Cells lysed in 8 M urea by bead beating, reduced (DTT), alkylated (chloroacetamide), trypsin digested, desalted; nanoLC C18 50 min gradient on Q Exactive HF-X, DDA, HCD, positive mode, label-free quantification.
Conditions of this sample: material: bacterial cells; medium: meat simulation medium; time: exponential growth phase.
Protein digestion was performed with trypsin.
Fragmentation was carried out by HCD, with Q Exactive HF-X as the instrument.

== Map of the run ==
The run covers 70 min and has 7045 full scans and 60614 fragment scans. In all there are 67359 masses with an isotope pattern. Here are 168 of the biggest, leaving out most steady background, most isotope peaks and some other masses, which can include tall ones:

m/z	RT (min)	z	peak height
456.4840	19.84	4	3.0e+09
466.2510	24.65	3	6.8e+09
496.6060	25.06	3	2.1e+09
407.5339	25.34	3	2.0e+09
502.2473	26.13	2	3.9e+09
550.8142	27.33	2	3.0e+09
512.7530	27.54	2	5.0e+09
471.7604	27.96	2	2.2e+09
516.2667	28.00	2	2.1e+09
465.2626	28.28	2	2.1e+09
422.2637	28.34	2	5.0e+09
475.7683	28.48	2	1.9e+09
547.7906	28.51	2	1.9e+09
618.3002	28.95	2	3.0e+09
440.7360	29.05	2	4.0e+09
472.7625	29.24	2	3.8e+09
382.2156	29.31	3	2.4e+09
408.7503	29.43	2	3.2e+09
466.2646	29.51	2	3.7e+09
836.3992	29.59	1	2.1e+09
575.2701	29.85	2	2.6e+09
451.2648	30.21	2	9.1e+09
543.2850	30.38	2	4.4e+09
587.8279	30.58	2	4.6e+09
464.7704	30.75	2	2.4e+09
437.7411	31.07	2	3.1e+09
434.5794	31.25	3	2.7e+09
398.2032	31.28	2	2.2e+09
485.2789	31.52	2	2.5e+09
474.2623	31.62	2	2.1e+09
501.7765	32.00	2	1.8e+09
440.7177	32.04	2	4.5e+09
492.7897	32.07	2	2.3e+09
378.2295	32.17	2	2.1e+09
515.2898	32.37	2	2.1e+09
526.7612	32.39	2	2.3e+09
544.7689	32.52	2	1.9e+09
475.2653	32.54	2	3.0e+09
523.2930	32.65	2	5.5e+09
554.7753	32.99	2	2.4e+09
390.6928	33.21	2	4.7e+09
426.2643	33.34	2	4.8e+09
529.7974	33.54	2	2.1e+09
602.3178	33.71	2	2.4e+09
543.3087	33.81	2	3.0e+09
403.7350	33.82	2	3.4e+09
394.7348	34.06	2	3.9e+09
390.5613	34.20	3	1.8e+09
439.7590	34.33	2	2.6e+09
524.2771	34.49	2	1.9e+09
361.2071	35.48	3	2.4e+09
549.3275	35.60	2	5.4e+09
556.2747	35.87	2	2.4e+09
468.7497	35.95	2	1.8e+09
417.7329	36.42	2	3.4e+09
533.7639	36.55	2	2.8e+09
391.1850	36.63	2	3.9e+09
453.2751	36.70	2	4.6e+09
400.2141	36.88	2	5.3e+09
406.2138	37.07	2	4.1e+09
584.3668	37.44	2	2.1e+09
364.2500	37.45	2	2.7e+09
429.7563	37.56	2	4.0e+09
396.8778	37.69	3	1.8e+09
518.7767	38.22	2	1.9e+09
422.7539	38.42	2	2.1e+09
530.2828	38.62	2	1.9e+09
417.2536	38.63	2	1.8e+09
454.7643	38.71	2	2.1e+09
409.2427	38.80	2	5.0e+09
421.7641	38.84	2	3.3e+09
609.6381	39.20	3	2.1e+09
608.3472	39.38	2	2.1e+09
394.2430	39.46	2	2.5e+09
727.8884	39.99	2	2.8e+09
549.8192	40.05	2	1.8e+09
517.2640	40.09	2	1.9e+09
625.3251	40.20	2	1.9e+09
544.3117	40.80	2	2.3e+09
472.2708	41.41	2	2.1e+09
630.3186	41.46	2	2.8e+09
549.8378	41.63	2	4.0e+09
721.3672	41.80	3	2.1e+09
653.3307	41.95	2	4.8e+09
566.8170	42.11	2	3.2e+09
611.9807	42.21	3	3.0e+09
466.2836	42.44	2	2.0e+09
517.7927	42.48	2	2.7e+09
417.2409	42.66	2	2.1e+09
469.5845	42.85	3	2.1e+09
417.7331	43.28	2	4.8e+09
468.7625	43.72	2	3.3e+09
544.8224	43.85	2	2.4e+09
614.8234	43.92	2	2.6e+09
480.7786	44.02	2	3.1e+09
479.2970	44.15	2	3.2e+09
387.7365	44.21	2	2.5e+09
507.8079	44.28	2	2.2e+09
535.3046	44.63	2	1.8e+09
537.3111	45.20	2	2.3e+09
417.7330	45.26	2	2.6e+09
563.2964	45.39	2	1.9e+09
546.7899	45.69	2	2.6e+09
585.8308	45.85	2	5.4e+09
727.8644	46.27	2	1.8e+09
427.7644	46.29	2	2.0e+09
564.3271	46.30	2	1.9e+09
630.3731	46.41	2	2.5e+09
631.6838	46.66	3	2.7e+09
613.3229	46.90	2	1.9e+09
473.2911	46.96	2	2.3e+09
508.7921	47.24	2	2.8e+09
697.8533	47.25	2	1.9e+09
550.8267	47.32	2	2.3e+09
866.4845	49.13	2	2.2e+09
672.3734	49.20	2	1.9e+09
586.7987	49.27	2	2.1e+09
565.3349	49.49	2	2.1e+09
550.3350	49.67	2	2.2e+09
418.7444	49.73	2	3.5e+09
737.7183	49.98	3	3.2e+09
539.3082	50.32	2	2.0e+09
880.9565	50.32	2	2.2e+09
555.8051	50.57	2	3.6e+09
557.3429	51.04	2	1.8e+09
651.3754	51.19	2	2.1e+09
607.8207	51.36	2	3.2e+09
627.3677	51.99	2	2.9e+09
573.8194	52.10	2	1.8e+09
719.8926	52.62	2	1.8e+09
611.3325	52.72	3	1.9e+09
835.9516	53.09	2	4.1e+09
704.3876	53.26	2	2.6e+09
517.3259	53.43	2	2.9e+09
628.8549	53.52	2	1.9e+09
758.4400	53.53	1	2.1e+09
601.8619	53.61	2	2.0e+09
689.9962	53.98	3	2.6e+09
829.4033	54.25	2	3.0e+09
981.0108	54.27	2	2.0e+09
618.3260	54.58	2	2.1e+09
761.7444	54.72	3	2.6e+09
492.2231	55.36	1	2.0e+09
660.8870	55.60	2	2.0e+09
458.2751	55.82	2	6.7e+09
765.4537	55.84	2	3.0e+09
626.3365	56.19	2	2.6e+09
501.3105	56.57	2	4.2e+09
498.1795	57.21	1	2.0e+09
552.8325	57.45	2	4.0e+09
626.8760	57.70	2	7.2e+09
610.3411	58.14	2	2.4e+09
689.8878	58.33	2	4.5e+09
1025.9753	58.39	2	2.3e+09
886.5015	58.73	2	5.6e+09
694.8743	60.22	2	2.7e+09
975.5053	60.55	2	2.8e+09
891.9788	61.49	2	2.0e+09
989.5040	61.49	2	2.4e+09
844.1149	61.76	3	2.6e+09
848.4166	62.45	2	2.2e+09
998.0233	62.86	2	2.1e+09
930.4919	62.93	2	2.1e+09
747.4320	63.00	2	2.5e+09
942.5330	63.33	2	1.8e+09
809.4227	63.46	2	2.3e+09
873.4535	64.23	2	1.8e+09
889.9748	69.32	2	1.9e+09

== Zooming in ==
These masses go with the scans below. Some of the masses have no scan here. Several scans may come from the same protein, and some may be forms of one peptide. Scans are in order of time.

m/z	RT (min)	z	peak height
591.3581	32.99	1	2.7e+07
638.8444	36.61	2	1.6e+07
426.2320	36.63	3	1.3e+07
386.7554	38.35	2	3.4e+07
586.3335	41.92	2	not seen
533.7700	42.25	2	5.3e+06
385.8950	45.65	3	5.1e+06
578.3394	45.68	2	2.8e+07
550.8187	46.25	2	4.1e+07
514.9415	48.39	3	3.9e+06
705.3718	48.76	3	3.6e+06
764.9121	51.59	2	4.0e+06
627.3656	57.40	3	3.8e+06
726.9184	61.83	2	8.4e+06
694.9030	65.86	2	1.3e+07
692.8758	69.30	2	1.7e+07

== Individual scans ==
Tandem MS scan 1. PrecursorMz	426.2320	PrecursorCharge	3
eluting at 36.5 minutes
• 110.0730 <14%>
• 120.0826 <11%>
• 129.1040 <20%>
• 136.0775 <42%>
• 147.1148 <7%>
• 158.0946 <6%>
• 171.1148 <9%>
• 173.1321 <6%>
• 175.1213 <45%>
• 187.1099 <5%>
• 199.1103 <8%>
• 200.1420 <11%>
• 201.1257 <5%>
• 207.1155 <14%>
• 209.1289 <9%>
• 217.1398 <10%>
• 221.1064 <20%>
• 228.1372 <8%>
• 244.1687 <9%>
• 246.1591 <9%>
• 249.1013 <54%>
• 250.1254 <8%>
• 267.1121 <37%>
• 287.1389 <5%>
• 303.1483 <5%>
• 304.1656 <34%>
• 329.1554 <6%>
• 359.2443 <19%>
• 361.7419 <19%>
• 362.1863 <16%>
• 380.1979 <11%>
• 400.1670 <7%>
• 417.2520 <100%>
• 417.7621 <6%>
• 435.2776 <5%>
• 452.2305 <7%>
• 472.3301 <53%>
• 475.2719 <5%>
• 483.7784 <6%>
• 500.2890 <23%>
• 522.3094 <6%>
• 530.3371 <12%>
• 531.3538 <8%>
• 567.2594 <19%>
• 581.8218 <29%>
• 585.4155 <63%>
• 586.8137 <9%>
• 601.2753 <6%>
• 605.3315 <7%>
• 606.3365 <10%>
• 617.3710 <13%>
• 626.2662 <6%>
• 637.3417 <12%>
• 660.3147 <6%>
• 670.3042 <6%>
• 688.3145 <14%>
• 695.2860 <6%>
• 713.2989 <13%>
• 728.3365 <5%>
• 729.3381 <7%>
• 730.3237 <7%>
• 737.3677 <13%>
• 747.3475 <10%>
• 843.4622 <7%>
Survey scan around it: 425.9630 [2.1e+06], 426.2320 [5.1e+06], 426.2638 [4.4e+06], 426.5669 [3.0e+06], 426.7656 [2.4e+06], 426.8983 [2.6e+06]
Peptide: NYRPESIIER
Conf.: firm, 99%
Source protein: Ribosome biogenesis GTPase A (ylqF, A0A9Q3SX00)
Fragment annotation: y1 (175.1213); y2 (304.1656); y3 (417.2520); y3++ (209.1289); y4 (530.3371); y5 (617.3710); y7 (843.4622); y8++ (500.2890); y9++ (581.8218); b5 (660.3147); b6 (747.3475); y1-NH3 (158.0946); y2-NH3 (287.1389); b6-H2O (729.3381); b6-NH3 (730.3237); Imm-Y (136.0775)
Probable co-eluting peptide: EHILLAR/2 at m/z 426.26, with y2 (246.1591); b2 (267.1121); y3 (359.2443); b3 (380.1979); y4 (472.3301); y5 (585.4155)

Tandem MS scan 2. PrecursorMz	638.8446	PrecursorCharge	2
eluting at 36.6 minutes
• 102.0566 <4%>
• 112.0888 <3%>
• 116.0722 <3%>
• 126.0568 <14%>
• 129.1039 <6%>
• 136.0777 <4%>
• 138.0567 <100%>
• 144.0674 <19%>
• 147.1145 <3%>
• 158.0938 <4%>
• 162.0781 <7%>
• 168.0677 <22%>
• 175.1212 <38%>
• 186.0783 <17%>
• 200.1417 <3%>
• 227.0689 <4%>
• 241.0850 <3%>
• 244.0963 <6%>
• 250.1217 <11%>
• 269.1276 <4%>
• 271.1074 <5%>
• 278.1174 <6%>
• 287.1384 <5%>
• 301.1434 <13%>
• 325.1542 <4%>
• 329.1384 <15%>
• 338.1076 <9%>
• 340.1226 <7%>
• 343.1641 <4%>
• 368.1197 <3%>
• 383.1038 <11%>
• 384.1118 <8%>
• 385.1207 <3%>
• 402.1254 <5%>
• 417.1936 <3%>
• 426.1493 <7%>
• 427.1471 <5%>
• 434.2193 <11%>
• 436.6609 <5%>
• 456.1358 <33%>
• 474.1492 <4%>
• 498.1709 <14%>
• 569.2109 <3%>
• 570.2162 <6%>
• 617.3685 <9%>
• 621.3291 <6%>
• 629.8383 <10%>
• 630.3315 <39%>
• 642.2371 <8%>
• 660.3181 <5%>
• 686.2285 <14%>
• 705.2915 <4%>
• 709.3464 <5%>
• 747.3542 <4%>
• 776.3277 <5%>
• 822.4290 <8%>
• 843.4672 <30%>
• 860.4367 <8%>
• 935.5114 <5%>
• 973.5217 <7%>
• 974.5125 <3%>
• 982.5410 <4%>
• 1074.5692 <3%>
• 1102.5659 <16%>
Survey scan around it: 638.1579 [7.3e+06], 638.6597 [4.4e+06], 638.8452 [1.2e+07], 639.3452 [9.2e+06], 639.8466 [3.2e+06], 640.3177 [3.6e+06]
The same neutral mass as scan 1, at another charge and at about the same time. The peaks in common include scan 1's b5, b6, y1, y5 and y7.
Peptide: NYRPESIIER
Conf.: firm, 99%
Source protein: Ribosome biogenesis GTPase A (ylqF, A0A9Q3SX00)
Fragment annotation: y1 (175.1212); y5 (617.3685); y7 (843.4672); b2 (278.1174); b3 (434.2193); b5 (660.3181); b6 (747.3542); b7 (860.4367); b8 (973.5217); b9 (1102.5659); y1-NH3 (158.0938); y2-NH3 (287.1384); y8-NH3 (982.5410); b3-NH3 (417.1936); a2 (250.1217); a9 (1074.5692); precursor-H2O++ (629.8383); precursor-NH3++ (630.3315); Imm-E (102.0566); Imm-R-NH3 (112.0888); Imm-Y (136.0777)

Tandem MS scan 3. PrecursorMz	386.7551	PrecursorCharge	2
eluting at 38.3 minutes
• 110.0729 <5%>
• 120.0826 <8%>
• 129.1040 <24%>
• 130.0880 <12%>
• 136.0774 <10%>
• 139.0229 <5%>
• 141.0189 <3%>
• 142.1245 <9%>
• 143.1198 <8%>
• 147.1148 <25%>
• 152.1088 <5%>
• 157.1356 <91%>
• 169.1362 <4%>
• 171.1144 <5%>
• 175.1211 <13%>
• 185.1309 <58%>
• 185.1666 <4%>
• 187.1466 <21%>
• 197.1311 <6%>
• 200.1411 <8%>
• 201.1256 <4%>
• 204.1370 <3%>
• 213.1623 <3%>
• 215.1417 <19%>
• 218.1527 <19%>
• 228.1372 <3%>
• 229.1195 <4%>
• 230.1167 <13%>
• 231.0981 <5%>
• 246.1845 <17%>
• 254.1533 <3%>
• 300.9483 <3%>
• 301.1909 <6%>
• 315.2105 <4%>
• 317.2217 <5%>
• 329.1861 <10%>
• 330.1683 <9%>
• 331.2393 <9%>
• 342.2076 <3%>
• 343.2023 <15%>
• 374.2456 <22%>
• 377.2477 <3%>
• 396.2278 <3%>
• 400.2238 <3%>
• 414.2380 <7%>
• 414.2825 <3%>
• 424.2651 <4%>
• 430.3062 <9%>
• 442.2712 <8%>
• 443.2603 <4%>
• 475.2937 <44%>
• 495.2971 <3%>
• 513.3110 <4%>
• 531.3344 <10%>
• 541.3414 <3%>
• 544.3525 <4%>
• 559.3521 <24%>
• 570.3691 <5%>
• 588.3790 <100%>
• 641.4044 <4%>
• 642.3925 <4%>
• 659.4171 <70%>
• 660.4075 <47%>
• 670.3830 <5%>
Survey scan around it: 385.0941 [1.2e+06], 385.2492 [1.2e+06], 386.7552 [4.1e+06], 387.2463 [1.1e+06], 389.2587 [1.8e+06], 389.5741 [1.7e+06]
Peptide: LALTGAVK
Conf.: good, 95%
Source protein: Ribosome biogenesis GTPase A (ylqF, A0A9Q3SX00)
Fragment annotation: y1 (147.1148); y2 (246.1845); y3 (317.2217); y4 (374.2456); y5 (475.2937); y6 (588.3790); y7 (659.4171); b2 (185.1309); y1-H2O (129.1040); y1-NH3 (130.0880); y6-H2O (570.3691); y7-H2O (641.4044); y7-NH3 (642.3925); a2 (157.1356); internal AV-CO (143.1198); internal AV (171.1144); internal LT-CO (187.1466); internal LT-H2O (197.1311); internal LT (215.1417); internal GAV (228.1372); internal TGA (230.1167); internal TGAV (329.1861); internal ALTG (343.2023)

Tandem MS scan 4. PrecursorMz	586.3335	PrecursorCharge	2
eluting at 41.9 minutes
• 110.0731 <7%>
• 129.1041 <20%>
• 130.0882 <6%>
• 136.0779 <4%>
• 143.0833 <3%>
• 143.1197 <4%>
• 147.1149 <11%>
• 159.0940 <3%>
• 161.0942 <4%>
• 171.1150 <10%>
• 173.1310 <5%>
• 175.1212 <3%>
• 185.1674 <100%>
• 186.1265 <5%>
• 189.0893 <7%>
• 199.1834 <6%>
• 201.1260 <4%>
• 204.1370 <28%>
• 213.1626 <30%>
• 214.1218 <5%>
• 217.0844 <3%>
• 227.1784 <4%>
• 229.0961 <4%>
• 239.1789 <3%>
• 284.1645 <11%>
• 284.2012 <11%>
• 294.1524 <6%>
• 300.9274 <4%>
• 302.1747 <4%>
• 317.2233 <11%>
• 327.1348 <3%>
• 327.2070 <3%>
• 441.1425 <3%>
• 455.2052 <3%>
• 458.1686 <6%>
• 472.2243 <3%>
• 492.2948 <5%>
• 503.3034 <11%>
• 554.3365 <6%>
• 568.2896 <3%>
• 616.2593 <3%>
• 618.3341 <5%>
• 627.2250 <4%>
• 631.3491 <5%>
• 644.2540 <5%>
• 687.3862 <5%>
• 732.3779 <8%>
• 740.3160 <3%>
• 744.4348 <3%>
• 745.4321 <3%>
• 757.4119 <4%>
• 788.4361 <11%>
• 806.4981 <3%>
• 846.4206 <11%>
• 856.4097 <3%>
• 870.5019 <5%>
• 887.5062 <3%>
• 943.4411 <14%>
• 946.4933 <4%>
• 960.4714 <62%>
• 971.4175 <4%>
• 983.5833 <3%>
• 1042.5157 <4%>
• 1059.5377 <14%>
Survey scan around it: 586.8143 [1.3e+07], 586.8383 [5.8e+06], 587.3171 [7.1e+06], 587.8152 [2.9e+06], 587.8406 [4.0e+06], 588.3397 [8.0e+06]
Peptide: STLLNHLVM(+15.99)K
Conf.: good, 90%
Source protein: Ribosome biogenesis GTPase A (ylqF, A0A9Q3SX00)
Fragment annotation: y1 (147.1149); y2 (294.1524); y6 (757.4119); y7 (870.5019); y8 (983.5833); y8++ (492.2948); b2 (189.0893); b3 (302.1747); y1-H2O (129.1041); y1-NH3 (130.0882); y7-CH4SO (806.4981); b3-H2O (284.1645); a2 (161.0942); precursor-CH4SO++ (554.3365); Imm-H (110.0731)
Probable co-eluting peptide: IVNNNDWLGK/2 at m/z 586.81, with y2 (204.1370); b2 (213.1626); y3 (317.2233); b3 (327.2070); y4 (503.3034); y5 (618.3341); y6 (732.3779); y7 (846.4206); b7 (856.4097); y8 (960.4714); y9 (1059.5377)

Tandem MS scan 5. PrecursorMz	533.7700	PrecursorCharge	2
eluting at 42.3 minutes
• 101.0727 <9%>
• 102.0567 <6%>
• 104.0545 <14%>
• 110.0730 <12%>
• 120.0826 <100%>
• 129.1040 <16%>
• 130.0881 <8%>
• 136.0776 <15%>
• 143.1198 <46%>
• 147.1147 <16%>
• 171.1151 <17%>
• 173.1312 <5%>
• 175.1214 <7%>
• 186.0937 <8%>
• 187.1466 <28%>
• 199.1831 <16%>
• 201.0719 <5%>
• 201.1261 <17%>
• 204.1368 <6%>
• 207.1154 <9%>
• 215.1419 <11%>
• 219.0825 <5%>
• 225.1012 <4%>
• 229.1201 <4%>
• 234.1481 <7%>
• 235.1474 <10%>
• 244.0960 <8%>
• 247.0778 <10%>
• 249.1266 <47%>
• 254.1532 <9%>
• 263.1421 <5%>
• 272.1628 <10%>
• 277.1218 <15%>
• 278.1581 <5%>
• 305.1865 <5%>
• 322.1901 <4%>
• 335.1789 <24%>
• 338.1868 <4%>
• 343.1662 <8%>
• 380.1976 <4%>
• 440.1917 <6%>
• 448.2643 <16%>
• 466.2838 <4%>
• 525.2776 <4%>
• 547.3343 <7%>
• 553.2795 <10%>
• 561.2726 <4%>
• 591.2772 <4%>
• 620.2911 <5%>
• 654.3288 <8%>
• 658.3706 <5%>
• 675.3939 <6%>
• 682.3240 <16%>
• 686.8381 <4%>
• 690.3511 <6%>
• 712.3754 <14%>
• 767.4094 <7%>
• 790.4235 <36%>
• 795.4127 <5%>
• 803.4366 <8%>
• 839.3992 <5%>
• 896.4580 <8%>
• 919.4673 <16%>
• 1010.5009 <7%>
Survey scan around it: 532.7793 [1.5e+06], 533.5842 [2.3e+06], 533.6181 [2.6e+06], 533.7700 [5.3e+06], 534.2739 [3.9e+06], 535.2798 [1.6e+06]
Peptide: FEDQVIGMK
Conf.: good, 90%
Source protein: Ribosome biogenesis GTPase A (ylqF, A0A9Q3SX00)
Fragment annotation: y1 (147.1147); y2 (278.1581); y3 (335.1789); y4 (448.2643); y5 (547.3343); y6 (675.3939); y7 (790.4235); y8 (919.4673); b2 (277.1218); y1-H2O (129.1040); y1-NH3 (130.0881); y6-NH3 (658.3706); a2 (249.1266); internal IG-CO (143.1198); internal IG (171.1151); internal DQ (244.0960); internal DQV (343.1662); Imm-Q (101.0727); Imm-E (102.0567); Imm-M (104.0545); Imm-F (120.0826)

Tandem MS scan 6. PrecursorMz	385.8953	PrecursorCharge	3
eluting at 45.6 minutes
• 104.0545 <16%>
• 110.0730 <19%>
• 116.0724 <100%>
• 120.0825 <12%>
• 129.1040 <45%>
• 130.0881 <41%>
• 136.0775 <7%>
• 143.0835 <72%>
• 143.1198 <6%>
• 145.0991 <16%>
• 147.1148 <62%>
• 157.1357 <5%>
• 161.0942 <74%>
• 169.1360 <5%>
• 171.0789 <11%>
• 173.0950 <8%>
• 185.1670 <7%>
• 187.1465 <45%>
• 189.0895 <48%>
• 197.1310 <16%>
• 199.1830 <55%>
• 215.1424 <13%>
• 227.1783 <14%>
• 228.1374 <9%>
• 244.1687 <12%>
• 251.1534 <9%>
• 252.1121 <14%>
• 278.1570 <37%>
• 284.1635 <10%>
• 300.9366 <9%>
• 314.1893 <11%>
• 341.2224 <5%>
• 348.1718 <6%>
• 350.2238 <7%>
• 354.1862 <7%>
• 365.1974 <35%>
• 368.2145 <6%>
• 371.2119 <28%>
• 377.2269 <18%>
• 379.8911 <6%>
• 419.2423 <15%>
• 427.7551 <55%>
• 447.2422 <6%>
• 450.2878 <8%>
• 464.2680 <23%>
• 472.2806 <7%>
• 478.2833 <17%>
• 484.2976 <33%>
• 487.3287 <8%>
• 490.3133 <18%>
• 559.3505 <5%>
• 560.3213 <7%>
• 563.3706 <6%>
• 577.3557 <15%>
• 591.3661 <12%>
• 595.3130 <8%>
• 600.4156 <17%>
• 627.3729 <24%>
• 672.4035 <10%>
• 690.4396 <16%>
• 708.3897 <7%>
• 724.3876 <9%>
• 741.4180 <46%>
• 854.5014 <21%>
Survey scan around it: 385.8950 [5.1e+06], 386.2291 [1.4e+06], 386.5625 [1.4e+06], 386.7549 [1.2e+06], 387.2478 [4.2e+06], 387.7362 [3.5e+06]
Against scan 4, this peptide measures about 15.99 Da lighter. Shared peaks include scan 4's b2 and y1. Shifted by that mass, divided by the ion's charge: scan 4's y2 to 278.1570, y6 to 741.4180, y7 to 854.5014, y8++ to 484.2976.
Peptide: STLLNHLVMK
Conf.: firm, 99%
Source protein: Ribosome biogenesis GTPase A (ylqF, A0A9Q3SX00)
Fragment annotation: y1 (147.1148); y2 (278.1570); y3 (377.2269); y4 (490.3133); y5 (627.3729); y5++ (314.1893); y6 (741.4180); y6++ (371.2119); y7 (854.5014); y7++ (427.7551); y8++ (484.2976); b2 (189.0895); y1-H2O (129.1040); y1-NH3 (130.0881); y6-NH3 (724.3876); y7-NH3++ (419.2423); b2-H2O (171.0789); b3-H2O (284.1635); a2 (161.0942); precursor-H2O+++ (379.8911); internal TL-CO (187.1465); internal TL-H2O (197.1310); internal LL-CO (199.1830); internal TL (215.1424); internal LL (227.1783); internal LN (228.1374); internal HL (251.1534); internal NH (252.1121); internal LLN (341.2224); internal HLV (350.2238); internal LNH (365.1974); internal NHLV (464.2680); internal LLNH (478.2833); Imm-M (104.0545); Imm-H (110.0730)

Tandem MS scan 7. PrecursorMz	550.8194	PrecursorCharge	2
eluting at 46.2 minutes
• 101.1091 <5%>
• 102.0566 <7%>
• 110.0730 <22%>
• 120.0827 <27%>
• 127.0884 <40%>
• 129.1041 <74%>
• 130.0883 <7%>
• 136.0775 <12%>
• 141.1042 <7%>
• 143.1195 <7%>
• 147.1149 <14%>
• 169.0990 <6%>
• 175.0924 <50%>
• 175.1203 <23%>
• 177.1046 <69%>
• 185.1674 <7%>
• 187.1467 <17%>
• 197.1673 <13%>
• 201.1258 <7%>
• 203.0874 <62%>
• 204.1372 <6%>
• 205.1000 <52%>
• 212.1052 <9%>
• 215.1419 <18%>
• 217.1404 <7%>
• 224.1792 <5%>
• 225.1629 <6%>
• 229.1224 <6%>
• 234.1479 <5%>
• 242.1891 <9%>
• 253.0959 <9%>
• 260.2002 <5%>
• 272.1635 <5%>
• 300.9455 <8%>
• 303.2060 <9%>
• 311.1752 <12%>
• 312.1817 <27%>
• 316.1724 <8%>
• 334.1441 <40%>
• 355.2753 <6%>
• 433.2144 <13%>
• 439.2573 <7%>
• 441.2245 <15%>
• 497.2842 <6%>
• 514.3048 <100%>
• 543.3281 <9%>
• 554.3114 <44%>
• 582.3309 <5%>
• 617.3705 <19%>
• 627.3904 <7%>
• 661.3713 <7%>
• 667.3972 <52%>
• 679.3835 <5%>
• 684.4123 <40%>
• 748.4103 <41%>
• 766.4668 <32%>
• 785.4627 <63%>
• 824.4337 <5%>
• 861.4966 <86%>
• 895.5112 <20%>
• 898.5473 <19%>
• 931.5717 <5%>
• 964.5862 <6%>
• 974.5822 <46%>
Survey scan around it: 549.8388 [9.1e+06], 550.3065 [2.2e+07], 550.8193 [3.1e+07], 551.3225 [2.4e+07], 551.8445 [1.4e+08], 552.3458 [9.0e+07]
Peptide: AMITGIPNVGK
Conf.: firm, 99%
Source protein: Ribosome biogenesis GTPase A (ylqF, A0A9Q3SX00)
Fragment annotation: y1 (147.1149); y2 (204.1372); y3 (303.2060); y5 (514.3048); y6 (627.3904); y7 (684.4123); y8 (785.4627); y9 (898.5473); b2 (203.0874); b3 (316.1724); y1-H2O (129.1041); y1-NH3 (130.0883); a2 (175.0924); internal ITG (272.1635); internal PNV (311.1752); Imm-K (101.1091)
Probable co-eluting peptide: GFEVILEHR/2 at m/z 550.31, with y1 (175.1203); b2 (205.1000); y2 (312.1817); b3 (334.1441); b4 (433.2144); y3 (441.2245); y4 (554.3114); y5 (667.3972); y6 (766.4668); y7 (895.5112)

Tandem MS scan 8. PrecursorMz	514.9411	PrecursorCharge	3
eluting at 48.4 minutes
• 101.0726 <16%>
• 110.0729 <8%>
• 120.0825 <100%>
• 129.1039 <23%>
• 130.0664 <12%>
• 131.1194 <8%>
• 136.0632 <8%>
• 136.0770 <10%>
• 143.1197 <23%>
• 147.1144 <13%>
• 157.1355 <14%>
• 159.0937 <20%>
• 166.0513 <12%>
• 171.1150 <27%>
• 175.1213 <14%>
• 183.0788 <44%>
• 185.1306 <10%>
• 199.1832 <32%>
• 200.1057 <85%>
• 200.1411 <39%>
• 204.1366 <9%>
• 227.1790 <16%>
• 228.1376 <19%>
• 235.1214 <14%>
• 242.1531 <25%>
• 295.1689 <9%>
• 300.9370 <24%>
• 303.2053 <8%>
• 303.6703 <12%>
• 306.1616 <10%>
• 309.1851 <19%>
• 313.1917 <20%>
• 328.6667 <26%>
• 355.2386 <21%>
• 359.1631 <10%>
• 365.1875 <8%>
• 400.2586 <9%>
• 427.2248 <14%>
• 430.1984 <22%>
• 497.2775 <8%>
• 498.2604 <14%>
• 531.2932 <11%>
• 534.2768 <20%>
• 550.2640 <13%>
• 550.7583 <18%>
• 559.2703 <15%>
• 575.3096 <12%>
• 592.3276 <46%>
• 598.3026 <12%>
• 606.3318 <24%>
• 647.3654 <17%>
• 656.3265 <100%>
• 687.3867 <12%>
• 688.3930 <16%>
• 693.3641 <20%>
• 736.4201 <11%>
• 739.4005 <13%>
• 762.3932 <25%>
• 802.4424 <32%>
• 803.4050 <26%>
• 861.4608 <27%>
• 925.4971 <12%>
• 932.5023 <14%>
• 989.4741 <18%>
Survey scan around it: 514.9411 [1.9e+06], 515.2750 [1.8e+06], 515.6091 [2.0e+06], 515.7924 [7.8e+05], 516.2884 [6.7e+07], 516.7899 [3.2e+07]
Peptide: AQIIQWFPGHM(+15.99)AK
Conf.: firm, 99%
Source protein: Ribosome biogenesis GTPase A (ylqF, A0A9Q3SX00)
Fragment annotation: y1 (147.1144); y3 (365.1875); y5 (559.2703); y6 (656.3265); y6++ (328.6667); y7 (803.4050); y8 (989.4741); b2 (200.1057); b3 (313.1917); y1-H2O (129.1039); y2-H2O (200.1411); y6-CH4SO (592.3276); y7-CH4SO (739.4005); y9-NH3++ (550.7583); b2-NH3 (183.0788); internal QII (355.2386); Imm-Q (101.0726); Imm-H (110.0729); Imm-F (120.0825); Imm-W (159.0937)

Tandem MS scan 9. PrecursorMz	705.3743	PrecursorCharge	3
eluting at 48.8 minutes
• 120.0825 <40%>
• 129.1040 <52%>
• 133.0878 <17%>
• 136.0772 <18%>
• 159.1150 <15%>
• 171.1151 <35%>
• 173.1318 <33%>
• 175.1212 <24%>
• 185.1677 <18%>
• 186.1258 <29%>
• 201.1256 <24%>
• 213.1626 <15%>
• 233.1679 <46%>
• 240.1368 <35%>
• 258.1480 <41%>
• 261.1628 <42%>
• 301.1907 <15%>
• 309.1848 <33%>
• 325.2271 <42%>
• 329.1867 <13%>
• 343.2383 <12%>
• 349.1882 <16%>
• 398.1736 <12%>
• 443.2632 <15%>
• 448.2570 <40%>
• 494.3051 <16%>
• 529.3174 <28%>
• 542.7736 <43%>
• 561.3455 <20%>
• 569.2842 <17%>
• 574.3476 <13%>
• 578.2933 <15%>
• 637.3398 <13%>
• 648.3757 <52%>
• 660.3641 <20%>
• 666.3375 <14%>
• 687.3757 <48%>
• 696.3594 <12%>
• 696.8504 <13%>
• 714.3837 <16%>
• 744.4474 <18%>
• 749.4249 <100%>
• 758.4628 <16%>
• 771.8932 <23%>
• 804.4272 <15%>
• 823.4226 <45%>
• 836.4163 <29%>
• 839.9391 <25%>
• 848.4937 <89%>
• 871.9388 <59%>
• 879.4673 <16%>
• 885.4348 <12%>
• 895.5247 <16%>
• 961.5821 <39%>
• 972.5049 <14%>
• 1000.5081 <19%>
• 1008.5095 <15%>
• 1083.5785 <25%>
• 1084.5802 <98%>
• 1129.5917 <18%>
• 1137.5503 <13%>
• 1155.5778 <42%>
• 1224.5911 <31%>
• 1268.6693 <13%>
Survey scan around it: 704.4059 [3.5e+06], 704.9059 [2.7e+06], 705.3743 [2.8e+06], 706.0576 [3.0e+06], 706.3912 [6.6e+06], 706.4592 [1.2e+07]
Peptide: no peptide assigned

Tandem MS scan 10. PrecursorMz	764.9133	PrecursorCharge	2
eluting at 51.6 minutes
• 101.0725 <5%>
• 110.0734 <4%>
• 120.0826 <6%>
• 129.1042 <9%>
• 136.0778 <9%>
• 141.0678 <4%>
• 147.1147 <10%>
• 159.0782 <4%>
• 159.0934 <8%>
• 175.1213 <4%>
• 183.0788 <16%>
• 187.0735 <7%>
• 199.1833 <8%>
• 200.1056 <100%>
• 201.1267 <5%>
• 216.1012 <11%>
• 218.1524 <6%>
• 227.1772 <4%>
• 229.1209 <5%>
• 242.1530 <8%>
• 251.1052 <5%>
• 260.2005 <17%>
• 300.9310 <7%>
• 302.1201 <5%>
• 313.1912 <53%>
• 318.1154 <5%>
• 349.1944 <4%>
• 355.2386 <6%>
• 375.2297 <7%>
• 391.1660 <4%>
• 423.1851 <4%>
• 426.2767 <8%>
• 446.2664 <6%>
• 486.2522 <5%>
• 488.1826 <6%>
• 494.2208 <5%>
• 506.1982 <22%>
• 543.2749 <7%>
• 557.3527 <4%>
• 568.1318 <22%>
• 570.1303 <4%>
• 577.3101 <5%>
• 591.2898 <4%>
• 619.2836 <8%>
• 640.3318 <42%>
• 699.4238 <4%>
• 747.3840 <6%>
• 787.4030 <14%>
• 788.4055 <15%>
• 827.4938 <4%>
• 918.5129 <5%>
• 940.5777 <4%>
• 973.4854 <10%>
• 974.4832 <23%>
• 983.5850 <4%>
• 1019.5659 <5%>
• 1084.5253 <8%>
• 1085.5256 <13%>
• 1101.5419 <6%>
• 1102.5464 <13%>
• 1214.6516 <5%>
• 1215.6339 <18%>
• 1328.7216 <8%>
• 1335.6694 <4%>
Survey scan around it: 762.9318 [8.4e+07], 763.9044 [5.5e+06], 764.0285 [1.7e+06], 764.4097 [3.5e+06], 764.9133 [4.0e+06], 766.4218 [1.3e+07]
Peptide: AQIIQWFPGHMAK via the M+2 peak
Conf.: good, 95%
Other candidates: AQIIQ(+0.98)WFPGHMAK via the M+1 peak [speculative, 5%]
A deamidated peptide is hard to tell from a heavier isotope of the unmodified one.
Source protein: Ribosome biogenesis GTPase A (ylqF, A0A9Q3SX00)
Fragment annotation (first sequence): y1 (147.1147); y2 (218.1524); y3 (349.1944); y4 (486.2522); y5 (543.2749); y6 (640.3318); y7 (787.4030); y8 (973.4854); y9 (1101.5419); b2 (200.1056); b3 (313.1912); b4 (426.2767); y1-H2O (129.1042); y2-NH3 (201.1267); y9-NH3 (1084.5253); b2-NH3 (183.0788); internal II-CO (199.1833); internal II (227.1772); internal QI (242.1530); internal QII (355.2386); internal PGHM (423.1851); internal PGHMA (494.2208); Imm-Q (101.0725); Imm-H (110.0734); Imm-F (120.0826); Imm-W (159.0934); y7 isotope (788.4055); y8 isotope (974.4832); y9-NH3 isotope (1085.5256); y9 isotope (1102.5464)

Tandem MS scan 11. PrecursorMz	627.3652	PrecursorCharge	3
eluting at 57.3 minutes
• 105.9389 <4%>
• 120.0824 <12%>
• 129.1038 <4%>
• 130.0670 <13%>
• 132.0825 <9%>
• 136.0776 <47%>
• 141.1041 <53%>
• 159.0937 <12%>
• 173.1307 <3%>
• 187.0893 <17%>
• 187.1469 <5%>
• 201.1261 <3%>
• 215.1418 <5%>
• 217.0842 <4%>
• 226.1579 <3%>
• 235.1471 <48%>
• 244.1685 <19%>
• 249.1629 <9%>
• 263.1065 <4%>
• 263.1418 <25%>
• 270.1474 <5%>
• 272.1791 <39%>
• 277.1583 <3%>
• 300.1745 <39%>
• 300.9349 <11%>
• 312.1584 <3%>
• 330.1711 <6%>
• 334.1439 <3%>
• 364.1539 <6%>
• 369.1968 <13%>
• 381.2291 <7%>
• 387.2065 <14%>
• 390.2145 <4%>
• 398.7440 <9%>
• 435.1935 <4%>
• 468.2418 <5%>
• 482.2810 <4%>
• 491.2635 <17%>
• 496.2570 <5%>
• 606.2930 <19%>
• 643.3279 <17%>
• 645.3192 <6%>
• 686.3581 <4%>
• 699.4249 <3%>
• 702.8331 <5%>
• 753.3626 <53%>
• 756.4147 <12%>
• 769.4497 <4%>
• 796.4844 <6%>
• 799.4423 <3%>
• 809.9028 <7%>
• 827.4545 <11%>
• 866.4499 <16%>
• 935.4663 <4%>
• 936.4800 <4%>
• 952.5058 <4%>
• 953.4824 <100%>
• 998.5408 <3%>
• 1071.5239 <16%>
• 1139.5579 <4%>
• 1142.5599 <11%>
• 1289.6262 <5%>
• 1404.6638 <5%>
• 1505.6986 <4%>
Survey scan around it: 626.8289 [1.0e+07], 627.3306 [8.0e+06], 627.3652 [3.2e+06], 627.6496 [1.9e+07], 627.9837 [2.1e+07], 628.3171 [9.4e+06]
Peptide: TPTKLDLLDSPGVLWPK
Conf.: good, 90%
Source protein: Ribosome biogenesis GTPase A (ylqF, A0A9Q3SX00)
Fragment annotation: y2 (244.1685); y6 (699.4249); y7 (796.4844); y7++ (398.7440); y9 (998.5408); b7 (769.4497); y1-H2O (129.1038); y2-H2O (226.1579); y9-NH3++ (491.2635); Imm-W (159.0937)
Probable co-eluting peptide: VYITDFADEALFDHPK/3 at m/z 627.65, with b2 (263.1418); y3 (381.2291); y4 (496.2570); y5 (643.3279); y6 (756.4147); y7 (827.4545); y9 (1071.5239); y10 (1142.5599); y11 (1289.6262); y12 (1404.6638); y13 (1505.6986)

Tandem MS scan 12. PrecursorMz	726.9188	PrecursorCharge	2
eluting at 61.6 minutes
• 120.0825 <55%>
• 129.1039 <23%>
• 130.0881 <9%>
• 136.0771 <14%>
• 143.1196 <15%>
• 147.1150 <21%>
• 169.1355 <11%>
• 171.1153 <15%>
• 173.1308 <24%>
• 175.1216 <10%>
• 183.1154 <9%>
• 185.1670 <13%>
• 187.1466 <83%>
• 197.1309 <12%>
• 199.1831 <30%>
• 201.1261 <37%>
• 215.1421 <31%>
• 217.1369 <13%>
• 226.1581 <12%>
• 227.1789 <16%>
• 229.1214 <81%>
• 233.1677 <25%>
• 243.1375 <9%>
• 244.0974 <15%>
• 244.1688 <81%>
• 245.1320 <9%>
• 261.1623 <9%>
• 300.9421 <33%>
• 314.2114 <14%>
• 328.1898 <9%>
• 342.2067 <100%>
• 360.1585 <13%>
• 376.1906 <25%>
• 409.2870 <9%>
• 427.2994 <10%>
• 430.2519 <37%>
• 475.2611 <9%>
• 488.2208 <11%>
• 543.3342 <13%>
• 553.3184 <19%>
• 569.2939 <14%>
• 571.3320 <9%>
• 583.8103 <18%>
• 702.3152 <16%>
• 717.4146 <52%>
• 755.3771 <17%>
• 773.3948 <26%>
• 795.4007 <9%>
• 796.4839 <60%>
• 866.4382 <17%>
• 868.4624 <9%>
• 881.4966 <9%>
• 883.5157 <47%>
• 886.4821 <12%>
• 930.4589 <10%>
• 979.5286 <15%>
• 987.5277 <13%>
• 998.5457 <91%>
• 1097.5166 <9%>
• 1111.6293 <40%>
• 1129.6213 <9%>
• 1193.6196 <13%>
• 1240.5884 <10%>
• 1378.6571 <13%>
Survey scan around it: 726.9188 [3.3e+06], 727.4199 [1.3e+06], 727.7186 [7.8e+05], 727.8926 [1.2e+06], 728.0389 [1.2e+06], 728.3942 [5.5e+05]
Against scan 11, the neutral mass is about 427.25 Da lighter. Shared peaks include scan 11's y2, y7 and y9. Moved by the same mass: that scan's b7 to 342.2067 (b3 here).
Peptide: LDLLDSPGVLWPK
Conf.: firm, 99%
Source protein: Ribosome biogenesis GTPase A (ylqF, A0A9Q3SX00)
Fragment annotation: y1 (147.1150); y2 (244.1688); y3 (430.2519); y4 (543.3342); y7 (796.4839); y8 (883.5157); y9 (998.5457); y10 (1111.6293); b2 (229.1214); b3 (342.2067); y1-H2O (129.1039); y1-NH3 (130.0881); y2-H2O (226.1581); a2 (201.1261); a3 (314.2114); internal LL-CO (199.1831); internal LL (227.1789); internal PGVLW (553.3184)

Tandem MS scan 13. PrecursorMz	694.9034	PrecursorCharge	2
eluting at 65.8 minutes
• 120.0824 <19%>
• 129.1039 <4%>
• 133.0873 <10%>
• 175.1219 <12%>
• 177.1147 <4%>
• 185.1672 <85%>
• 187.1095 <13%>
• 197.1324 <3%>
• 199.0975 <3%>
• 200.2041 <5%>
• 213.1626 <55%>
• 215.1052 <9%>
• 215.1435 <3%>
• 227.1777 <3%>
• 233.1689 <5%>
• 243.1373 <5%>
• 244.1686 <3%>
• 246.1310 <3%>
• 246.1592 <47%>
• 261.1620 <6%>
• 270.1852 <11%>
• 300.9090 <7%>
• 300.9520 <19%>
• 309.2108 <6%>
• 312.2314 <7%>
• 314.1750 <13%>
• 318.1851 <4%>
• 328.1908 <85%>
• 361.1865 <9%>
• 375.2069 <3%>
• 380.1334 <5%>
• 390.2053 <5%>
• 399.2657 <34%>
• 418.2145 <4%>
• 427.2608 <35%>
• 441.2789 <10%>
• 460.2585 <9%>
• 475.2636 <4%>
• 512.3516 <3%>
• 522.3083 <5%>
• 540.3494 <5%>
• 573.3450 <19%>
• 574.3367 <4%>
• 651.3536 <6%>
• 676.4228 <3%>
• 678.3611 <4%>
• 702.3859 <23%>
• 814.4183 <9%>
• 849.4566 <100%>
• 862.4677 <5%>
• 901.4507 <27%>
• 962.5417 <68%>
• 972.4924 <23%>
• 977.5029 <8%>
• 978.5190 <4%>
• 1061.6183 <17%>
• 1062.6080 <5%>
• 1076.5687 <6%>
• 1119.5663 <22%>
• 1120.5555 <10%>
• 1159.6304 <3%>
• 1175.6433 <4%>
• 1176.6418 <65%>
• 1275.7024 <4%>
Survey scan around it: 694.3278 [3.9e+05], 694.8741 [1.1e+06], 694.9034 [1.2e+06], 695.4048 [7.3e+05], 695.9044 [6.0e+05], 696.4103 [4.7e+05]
Peptide: LVDVIFELVDAR
Conf.: firm, 99%
Source protein: Ribosome biogenesis GTPase A (ylqF, A0A9Q3SX00)
Fragment annotation: y1 (175.1219); y2 (246.1592); y3 (361.1865); y4 (460.2585); y5 (573.3450); y6 (702.3859); y7 (849.4566); y8 (962.5417); y9 (1061.6183); y10 (1176.6418); y11 (1275.7024); b2 (213.1626); b3 (328.1908); b4 (427.2608); b5 (540.3494); y9-H2O++ (522.3083); a2 (185.1672); a4 (399.2657); a5 (512.3516); internal VD-CO (187.1095); internal VD (215.1052); internal EL-CO (215.1435); internal IF-CO (233.1689); internal EL (243.1373); internal IF (261.1620); internal VDV (314.1750); internal IFE (390.2053); internal DVIF (475.2636); Imm-F (120.0824)

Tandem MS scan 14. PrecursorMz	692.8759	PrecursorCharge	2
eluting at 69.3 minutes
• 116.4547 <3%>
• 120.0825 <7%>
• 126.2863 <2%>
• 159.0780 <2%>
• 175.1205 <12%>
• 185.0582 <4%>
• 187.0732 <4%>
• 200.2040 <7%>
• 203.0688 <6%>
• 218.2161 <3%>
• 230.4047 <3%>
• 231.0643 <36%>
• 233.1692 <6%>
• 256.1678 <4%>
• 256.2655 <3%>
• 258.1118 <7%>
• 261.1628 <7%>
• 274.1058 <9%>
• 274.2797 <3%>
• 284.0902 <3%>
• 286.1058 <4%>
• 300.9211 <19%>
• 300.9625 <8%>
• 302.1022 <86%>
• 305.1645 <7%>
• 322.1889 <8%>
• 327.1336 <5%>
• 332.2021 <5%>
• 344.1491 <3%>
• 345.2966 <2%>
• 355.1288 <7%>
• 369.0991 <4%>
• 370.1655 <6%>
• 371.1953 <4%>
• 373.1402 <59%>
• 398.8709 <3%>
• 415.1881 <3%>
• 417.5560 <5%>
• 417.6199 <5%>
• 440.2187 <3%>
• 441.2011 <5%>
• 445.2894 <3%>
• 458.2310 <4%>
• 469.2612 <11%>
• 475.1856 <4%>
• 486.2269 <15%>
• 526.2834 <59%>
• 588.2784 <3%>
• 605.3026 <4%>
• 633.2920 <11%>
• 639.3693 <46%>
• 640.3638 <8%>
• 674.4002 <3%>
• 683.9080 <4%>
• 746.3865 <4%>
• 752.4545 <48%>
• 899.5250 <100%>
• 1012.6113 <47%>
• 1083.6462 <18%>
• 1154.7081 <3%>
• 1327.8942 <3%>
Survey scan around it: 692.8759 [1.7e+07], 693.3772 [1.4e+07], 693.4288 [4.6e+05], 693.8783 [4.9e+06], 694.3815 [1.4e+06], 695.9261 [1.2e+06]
Peptide: DDAALFLIGFFR
Conf.: firm, 99%
Source protein: Ribosome biogenesis GTPase A (ylqF, A0A9Q3SX00)
Fragment annotation: y1 (175.1205); y2 (322.1889); y3 (469.2612); y4 (526.2834); y5 (639.3693); y6 (752.4545); y7 (899.5250); y8 (1012.6113); y9 (1083.6462); b2 (231.0643); b3 (302.1022); b4 (373.1402); b5 (486.2269); b6 (633.2920); b7 (746.3865); y2-NH3 (305.1645); b3-H2O (284.0902); b4-H2O (355.1288); a2 (203.0688); a3 (274.1058); a5 (458.2310); a6 (605.3026); internal DA-CO (159.0780); internal DA (187.0732); internal LF-CO (233.1692); internal AAL (256.1678); internal DAA (258.1118); internal LF (261.1628); internal ALF (332.2021); internal DAAL (371.1953); internal ALFL (445.2894); Imm-F (120.0825)

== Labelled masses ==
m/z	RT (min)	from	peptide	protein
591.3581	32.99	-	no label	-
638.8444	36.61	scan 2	NYRPESIIER	ylqF
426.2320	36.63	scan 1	NYRPESIIER	ylqF
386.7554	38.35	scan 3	LALTGAVK	ylqF
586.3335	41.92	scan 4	STLLNHLVM(+15.99)K	ylqF
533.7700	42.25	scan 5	FEDQVIGMK	ylqF
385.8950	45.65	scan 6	STLLNHLVMK	ylqF
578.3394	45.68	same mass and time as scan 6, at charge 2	STLLNHLVMK	ylqF
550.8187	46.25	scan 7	AMITGIPNVGK	ylqF
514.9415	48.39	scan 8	AQIIQWFPGHM(+15.99)AK	ylqF
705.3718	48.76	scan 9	no label	-
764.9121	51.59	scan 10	AQIIQWFPGHMAK via the M+2 peak	ylqF
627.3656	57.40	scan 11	TPTKLDLLDSPGVLWPK	ylqF
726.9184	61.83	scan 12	LDLLDSPGVLWPK	ylqF
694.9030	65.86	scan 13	LVDVIFELVDAR	ylqF
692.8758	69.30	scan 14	DDAALFLIGFFR	ylqF

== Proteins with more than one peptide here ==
- Scans 1, 2, 3, 4, 5, 6, 7, 8, 10, 11, 12, 13 and 14: 10 peptides of Ribosome biogenesis GTPase A (ylqF, A0A9Q3SX00). These scans cover residues 2-14, 25-36, 125-145, 165-198 and 205-226 of its 284 residues.